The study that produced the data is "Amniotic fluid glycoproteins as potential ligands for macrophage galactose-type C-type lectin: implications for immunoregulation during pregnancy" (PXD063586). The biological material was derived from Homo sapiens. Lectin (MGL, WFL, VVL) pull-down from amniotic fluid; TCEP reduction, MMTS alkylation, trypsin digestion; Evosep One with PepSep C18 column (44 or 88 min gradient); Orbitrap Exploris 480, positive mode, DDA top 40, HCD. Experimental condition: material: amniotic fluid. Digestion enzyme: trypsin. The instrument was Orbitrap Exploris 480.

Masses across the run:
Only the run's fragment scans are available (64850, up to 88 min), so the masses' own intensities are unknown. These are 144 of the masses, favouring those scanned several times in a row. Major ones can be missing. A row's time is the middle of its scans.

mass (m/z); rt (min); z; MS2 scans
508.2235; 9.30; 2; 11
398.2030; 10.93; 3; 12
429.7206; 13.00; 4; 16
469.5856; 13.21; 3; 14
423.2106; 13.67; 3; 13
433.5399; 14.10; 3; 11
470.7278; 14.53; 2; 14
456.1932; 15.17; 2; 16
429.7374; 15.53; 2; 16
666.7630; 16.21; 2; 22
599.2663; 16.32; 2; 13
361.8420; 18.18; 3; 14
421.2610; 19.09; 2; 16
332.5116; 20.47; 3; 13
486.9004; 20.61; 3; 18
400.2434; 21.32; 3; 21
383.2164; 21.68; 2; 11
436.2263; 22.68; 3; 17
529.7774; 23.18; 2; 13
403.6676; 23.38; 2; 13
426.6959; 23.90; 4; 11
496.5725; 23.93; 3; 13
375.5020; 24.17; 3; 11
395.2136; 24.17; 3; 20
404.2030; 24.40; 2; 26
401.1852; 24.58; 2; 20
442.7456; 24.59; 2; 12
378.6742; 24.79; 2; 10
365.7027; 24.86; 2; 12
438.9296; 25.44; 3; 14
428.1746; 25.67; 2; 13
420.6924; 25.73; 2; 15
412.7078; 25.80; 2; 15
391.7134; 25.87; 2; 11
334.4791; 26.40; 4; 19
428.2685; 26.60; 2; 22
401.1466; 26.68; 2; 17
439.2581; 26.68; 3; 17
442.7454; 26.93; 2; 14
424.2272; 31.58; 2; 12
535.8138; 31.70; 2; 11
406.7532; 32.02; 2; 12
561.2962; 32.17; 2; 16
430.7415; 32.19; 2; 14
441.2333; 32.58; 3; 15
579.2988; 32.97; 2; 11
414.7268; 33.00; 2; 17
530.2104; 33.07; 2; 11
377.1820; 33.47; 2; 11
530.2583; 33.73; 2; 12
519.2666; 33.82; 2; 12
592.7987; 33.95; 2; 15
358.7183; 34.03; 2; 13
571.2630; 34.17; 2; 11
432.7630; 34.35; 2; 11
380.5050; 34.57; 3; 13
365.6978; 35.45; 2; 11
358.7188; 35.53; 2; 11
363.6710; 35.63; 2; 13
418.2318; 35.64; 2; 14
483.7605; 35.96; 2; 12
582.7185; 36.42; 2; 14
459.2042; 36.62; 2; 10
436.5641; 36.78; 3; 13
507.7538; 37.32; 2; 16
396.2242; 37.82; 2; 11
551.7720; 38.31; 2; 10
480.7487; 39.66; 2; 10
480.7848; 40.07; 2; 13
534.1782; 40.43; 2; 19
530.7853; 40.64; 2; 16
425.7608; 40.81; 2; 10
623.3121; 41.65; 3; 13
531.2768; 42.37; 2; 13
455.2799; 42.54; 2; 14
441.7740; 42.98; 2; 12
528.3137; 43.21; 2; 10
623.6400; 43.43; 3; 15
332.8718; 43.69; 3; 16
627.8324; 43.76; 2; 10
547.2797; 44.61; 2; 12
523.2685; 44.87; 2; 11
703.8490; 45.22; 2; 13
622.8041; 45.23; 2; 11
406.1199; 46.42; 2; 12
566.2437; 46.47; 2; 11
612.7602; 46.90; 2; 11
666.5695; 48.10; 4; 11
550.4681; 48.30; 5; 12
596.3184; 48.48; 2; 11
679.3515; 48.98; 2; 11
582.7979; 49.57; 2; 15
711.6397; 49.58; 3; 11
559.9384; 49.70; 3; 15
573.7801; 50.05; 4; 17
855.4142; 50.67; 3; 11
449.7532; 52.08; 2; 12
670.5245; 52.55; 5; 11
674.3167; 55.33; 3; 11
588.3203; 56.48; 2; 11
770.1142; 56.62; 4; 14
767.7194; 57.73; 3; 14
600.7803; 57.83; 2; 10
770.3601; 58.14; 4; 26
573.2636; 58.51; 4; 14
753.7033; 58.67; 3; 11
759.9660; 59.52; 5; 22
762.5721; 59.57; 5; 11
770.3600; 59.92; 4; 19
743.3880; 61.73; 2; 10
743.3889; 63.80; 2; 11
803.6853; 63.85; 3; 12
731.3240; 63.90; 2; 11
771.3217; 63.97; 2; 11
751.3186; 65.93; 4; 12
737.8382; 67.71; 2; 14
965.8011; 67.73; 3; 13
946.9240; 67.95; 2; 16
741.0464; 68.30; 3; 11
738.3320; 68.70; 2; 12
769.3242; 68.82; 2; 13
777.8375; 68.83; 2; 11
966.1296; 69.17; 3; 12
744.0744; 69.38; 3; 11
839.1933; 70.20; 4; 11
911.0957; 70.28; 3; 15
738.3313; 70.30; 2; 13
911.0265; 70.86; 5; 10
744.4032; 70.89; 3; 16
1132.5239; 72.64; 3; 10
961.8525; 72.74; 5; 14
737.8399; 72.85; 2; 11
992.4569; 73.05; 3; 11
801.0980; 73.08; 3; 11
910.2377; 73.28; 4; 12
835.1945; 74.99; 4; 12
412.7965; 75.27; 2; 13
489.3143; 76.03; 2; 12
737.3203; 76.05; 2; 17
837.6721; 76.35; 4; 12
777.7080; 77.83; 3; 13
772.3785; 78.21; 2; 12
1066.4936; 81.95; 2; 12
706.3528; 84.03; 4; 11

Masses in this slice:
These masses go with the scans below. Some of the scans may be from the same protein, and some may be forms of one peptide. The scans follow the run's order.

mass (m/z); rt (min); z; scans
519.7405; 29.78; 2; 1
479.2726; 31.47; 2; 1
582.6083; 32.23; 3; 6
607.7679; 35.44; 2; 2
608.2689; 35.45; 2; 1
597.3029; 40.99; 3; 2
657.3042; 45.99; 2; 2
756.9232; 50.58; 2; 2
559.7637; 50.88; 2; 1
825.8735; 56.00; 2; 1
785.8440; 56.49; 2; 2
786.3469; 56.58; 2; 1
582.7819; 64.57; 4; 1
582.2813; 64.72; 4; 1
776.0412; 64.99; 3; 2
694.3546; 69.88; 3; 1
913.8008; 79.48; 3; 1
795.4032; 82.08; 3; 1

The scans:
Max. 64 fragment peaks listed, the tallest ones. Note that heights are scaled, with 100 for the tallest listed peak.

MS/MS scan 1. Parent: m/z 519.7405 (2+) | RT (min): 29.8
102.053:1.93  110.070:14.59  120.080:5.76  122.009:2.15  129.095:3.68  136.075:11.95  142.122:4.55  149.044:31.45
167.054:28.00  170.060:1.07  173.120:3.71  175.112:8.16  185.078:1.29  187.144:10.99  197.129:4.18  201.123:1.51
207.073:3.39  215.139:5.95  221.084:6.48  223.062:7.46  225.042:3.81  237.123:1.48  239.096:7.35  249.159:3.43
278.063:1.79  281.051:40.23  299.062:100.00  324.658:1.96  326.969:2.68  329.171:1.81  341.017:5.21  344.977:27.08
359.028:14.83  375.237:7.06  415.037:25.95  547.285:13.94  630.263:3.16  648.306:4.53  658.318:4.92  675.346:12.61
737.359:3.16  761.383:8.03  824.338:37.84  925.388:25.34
Best hit: ITC(+45.99)QGDSLR (prob. 0.99)
Fragment assignments: a2 at 187.144; b2-H2O at 197.129; b2 at 215.139; y4-NH3++ at 237.123; y6-H2O++ at 329.171; y3 at 375.237; y5 at 547.285; y6-NH3 at 658.318; y6 at 675.346; y7 at 824.338; y8 at 925.388

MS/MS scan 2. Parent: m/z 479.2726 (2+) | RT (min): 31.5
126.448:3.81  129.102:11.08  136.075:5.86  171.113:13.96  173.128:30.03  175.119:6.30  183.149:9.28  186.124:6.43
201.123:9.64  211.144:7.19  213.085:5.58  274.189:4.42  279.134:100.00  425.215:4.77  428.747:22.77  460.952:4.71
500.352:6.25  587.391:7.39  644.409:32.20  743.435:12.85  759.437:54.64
Best hit: TPDGSLLVR (prob. 0.99)
Fragment assignments: a2 at 171.113; int. SL-CO at 173.128; y1 at 175.119; int. SL at 201.123; int. PD at 213.085; y2 at 274.189; y8++ at 428.747; y4 at 500.352; y5 at 587.391; y6 at 644.409; y7 at 759.437

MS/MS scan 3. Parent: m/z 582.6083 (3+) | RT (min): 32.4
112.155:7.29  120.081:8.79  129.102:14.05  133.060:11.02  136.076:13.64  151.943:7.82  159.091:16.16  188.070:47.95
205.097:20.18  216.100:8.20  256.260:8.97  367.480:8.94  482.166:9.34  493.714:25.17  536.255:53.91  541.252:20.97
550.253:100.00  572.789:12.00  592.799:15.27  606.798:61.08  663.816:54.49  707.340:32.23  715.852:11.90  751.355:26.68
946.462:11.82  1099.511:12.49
Best hit: NEAAFLSM(+15.99)TDSKTEGK at M+1 (prob. 0.75)
Fragment assignments: Imm-F at 120.081; y1-H2O at 129.102; a2 at 216.100; y10-H2O++ at 541.252; y10++ at 550.253; y11++ at 606.798; y13-NH3++ at 707.340; y13++ at 715.852; y14++ at 751.355; y10 at 1099.511

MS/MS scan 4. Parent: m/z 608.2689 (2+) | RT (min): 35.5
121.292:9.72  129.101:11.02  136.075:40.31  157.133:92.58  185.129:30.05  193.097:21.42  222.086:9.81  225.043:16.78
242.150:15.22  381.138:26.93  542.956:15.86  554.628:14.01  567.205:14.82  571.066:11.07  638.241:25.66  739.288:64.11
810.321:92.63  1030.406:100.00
Best hit: AIGYATAADC(+45.99)GR at M+1 (prob. 0.99)
Fragment assignments: Imm-Y at 136.075; a2 at 157.133; b2 at 185.129; b3 at 242.150; y3 at 381.138; y5 at 567.205; y6 at 638.241; y7 at 739.288; y8 at 810.321; y10 at 1030.406

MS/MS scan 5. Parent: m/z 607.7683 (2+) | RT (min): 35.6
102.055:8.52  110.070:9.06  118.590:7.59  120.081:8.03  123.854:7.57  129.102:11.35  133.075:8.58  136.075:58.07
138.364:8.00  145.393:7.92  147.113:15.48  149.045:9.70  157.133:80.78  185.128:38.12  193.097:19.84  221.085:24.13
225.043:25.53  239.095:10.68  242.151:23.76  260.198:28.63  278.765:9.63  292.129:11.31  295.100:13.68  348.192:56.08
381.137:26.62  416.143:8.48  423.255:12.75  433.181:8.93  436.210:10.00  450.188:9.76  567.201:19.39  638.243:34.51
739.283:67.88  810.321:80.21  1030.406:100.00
Best hit: AIGYATAADC(+45.99)GR (prob. 0.99)
Fragment assignments: Imm-Y at 136.075; a2 at 157.133; b2 at 185.128; b3 at 242.151; int. GYA at 292.129; y3 at 381.137; y5 at 567.201; y6 at 638.243; y7 at 739.283; y8 at 810.321; y10 at 1030.406

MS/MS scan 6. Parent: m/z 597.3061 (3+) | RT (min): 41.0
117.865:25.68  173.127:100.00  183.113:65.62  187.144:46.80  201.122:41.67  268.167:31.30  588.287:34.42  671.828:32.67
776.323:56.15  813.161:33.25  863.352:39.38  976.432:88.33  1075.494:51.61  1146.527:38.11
Best hit: VTASSPVAVLSGHSC(+45.99)AQK at M+2 (prob. 0.90)
Fragment assignments: a2 at 173.127; b2-H2O at 183.113; b2 at 201.122; y13++ at 671.828; y7 at 776.323; y8 at 863.352; y9 at 976.432; y10 at 1075.494; y11 at 1146.527

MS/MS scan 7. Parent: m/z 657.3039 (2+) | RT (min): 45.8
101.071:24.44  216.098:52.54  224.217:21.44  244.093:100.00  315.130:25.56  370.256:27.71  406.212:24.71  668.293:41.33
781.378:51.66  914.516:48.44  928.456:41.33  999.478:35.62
Best hit: NEAAFLSMTDSK (prob. 0.90)
Fragment assignments: a2 at 216.098; b2 at 244.093; b3 at 315.130; y6 at 668.293; y7 at 781.378; y9 at 999.478

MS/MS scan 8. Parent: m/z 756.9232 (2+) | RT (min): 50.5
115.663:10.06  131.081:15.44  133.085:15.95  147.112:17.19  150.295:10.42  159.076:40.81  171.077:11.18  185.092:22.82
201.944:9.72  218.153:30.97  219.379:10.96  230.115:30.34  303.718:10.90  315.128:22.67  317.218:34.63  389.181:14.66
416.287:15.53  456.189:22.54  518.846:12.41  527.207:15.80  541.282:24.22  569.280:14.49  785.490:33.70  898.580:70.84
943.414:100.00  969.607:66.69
Best hit: SAAENAALQQLVVAK (prob. 0.99)
Fragment assignments: a2 at 131.081; y1 at 147.112; b2 at 159.076; y2 at 218.153; b3 at 230.115; int. AEN at 315.128; y3 at 317.218; y4 at 416.287; b6-NH3 at 527.207; y7 at 785.490; y8 at 898.580; y9 at 969.607

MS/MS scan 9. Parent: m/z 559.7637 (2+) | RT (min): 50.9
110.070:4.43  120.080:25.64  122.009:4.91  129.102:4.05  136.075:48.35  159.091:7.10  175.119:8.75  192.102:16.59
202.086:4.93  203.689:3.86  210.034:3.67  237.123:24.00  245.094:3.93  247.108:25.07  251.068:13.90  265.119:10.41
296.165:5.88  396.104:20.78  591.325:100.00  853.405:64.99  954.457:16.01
Best hit: YTC(+45.99)LPGYVR at M+1 (prob. 0.99)
Fragment assignments: Imm-Y at 136.075; y1 at 175.119; a2 at 237.123; b2-H2O at 247.108; b2 at 265.119; y5++ at 296.165; b3-H2O at 396.104; y5 at 591.325; y7 at 853.405; y8 at 954.457

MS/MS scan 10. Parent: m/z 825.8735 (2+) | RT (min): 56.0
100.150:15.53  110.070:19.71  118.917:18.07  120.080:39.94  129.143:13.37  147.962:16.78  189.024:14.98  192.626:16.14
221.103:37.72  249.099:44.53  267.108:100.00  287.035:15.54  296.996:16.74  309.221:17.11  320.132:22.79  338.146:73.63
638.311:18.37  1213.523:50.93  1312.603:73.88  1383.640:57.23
Best hit: EHAVEGDC(+45.99)DFQLLK at M+1 (prob. 0.60)
Fragment assignments: Imm-H at 110.070; Imm-F at 120.080; b2-H2O at 249.099; b2 at 267.108; b3-H2O at 320.132; b3 at 338.146; y10 at 1213.523; y11 at 1312.603; y12 at 1383.640

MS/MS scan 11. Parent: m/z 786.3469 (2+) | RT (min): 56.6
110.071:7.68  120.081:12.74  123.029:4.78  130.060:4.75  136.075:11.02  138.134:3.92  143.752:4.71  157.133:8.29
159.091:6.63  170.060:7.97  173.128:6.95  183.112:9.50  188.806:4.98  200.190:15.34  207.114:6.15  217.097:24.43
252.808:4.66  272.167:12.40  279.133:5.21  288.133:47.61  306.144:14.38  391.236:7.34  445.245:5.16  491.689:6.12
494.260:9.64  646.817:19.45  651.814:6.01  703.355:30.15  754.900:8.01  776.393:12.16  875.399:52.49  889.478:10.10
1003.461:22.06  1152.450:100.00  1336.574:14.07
Best hit: FSAIC(+45.99)QGDGTWSPR at M+1 (prob. 0.99)
Fragment assignments: Imm-F at 120.081; Imm-W at 159.091; a2 at 207.114; b2-H2O at 217.097; y2 at 272.167; b3-H2O at 288.133; b3 at 306.144; y6 at 703.355; y8 at 875.399; y9 at 1003.461; y10 at 1152.450; y12 at 1336.574

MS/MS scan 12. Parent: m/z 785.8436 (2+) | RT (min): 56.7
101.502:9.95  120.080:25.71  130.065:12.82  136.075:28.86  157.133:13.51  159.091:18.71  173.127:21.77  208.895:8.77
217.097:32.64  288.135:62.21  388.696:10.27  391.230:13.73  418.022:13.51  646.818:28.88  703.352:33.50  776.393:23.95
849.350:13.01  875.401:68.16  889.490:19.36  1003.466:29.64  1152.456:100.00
Best hit: FSAIC(+45.99)QGDGTWSPR (prob. 0.90)
Fragment assignments: Imm-F at 120.080; Imm-W at 159.091; b2-H2O at 217.097; b3-H2O at 288.135; y6 at 703.352; y8 at 875.401; y9 at 1003.466; y10 at 1152.456

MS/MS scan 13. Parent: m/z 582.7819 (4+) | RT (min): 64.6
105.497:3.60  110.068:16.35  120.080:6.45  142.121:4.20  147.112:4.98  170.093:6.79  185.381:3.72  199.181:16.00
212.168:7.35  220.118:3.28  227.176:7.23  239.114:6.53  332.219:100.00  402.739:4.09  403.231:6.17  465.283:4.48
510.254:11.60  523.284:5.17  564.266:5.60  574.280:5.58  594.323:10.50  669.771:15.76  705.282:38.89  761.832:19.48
Best hit: KGDTFSC(+45.99)MVGHEALPLAFTQK at M+2 (prob. 0.90)
Fragment assignments: Imm-F at 120.080; y1 at 147.112; y7++ at 402.739; y4 at 523.284; y15+++ at 564.266; y5 at 594.323; b12++ at 669.771; b13++ at 705.282; b14++ at 761.832

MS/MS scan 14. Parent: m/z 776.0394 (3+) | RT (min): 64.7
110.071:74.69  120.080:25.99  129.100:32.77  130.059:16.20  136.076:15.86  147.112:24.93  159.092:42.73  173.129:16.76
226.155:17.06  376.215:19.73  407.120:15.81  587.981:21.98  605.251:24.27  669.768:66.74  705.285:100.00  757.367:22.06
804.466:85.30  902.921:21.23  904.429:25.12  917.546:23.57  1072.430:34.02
Best hit: KGDTFSC(+45.99)MVGHEALPLAFTQK (prob. 0.90)
Fragment assignments: Imm-H at 110.071; Imm-F at 120.080; y1 at 147.112; y3 at 376.215; b11++ at 605.251; b12++ at 669.768; b13++ at 705.285; y7 at 804.466; y8 at 917.546; b10 at 1072.430

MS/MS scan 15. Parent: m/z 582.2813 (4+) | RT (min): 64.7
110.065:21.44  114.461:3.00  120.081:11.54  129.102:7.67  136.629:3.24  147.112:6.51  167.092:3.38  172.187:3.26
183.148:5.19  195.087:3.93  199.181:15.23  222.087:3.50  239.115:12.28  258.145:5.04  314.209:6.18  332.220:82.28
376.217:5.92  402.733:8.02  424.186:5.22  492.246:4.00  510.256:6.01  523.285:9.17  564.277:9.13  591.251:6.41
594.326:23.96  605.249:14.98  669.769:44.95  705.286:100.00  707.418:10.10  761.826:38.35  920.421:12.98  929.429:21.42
Same neutral mass as scan 14, in a different charge state and at about the same time. The peaks in common include that scan's b11++, b12++, b13++, y1 and y3.
Best hit: KGDTFSC(+45.99)MVGHEALPLAFTQK (prob. 0.99)
Fragment assignments: Imm-F at 120.081; y1-H2O at 129.102; y1 at 147.112; int. GH-CO at 167.092; int. GH at 195.087; y2-NH3 at 258.145; y3 at 376.217; y7++ at 402.733; y4 at 523.285; y15+++ at 564.277; y5 at 594.326; b11++ at 605.249; b12++ at 669.769; b13++ at 705.286; y6 at 707.418; b14++ at 761.826

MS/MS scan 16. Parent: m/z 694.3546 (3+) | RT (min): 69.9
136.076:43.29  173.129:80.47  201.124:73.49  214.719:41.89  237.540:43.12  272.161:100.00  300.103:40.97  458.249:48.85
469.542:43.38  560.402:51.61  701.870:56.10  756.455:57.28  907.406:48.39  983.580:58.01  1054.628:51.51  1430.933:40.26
Best hit: SLAAYTAAC(+45.99)QAAGVAVKPWR at M+1 (prob. 0.90)
Fragment assignments: Imm-Y at 136.076; a2 at 173.129; b2 at 201.124; b3 at 272.161; y3 at 458.249; y13++ at 701.870; y6 at 756.455; y9 at 983.580; y10 at 1054.628

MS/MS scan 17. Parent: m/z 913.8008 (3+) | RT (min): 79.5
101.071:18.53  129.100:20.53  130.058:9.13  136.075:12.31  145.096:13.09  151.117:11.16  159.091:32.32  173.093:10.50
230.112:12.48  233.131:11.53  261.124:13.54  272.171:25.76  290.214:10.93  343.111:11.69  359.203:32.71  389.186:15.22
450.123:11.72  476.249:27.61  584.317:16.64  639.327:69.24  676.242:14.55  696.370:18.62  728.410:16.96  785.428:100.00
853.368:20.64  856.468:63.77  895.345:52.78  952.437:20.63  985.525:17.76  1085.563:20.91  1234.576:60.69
Best hit: TAGFVKPFTEAQLLC(+45.99)TQAGGQLASPR at M+2 (prob. 0.90)
Fragment assignments: Imm-Q at 101.071; a2 at 145.096; b2 at 173.093; b3 at 230.112; y2 at 272.171; y3 at 359.203; b5 at 476.249; b12++ at 639.327; y7 at 728.410; y8 at 785.428; y9 at 856.468; y11 at 1085.563; y12 at 1234.576

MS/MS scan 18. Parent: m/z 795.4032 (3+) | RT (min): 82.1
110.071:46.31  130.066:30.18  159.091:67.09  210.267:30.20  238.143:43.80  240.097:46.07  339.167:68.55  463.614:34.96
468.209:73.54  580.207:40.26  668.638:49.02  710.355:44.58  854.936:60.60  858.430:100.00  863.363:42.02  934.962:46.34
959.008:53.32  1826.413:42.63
Best hit: unknown

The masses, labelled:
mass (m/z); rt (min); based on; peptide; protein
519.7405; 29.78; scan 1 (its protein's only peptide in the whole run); ITC(+45.99)QGDSLR; IGLV3-19 (rests on one peptide)
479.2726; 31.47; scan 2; TPDGSLLVR; FCGBP
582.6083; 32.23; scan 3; NEAAFLSM(+15.99)TDSKTEGK at M+1 (uncertain); SFTPD, if the peptide is right
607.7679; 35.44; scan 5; AIGYATAADC(+45.99)GR; FCGBP
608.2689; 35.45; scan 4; AIGYATAADC(+45.99)GR at M+1; FCGBP
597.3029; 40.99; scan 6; VTASSPVAVLSGHSC(+45.99)AQK at M+2; FCGBP
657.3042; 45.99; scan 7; NEAAFLSMTDSK; SFTPD
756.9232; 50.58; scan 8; SAAENAALQQLVVAK; SFTPD
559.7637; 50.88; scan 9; YTC(+45.99)LPGYVR at M+1; C4BPA
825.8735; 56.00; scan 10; EHAVEGDC(+45.99)DFQLLK at M+1 (uncertain); AHSG, if the peptide is right
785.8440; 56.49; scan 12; FSAIC(+45.99)QGDGTWSPR; C4BPA
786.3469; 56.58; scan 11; FSAIC(+45.99)QGDGTWSPR at M+1; C4BPA
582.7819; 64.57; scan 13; KGDTFSC(+45.99)MVGHEALPLAFTQK at M+2; IGHA1
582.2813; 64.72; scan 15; KGDTFSC(+45.99)MVGHEALPLAFTQK; IGHA1
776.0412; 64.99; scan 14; KGDTFSC(+45.99)MVGHEALPLAFTQK; IGHA1
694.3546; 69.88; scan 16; SLAAYTAAC(+45.99)QAAGVAVKPWR at M+1; FCGBP
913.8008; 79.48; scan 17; TAGFVKPFTEAQLLC(+45.99)TQAGGQLASPR at M+2; SFTPD
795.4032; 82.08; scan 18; unknown; -

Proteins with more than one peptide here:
- Scans 2, 4, 5, 6 and 16: 4 peptides of IgGFc-binding protein (FCGBP, Q9Y6R7). These scans cover residues 214-231, 423-434, 5093-5112 and 5333-5341 of its 5405 residues.
- Scans 7, 8 and 17: 3 peptides of Pulmonary surfactant-associated protein D (SFTPD, P35247). These scans cover residues 267-319 of its 375 residues. Scan 3 may belong here too.
- Scans 9, 11 and 12: 2 peptides of C4b-binding protein alpha chain (C4BPA, P04003). These scans cover residues 79-87 and 405-418 of its 597 residues.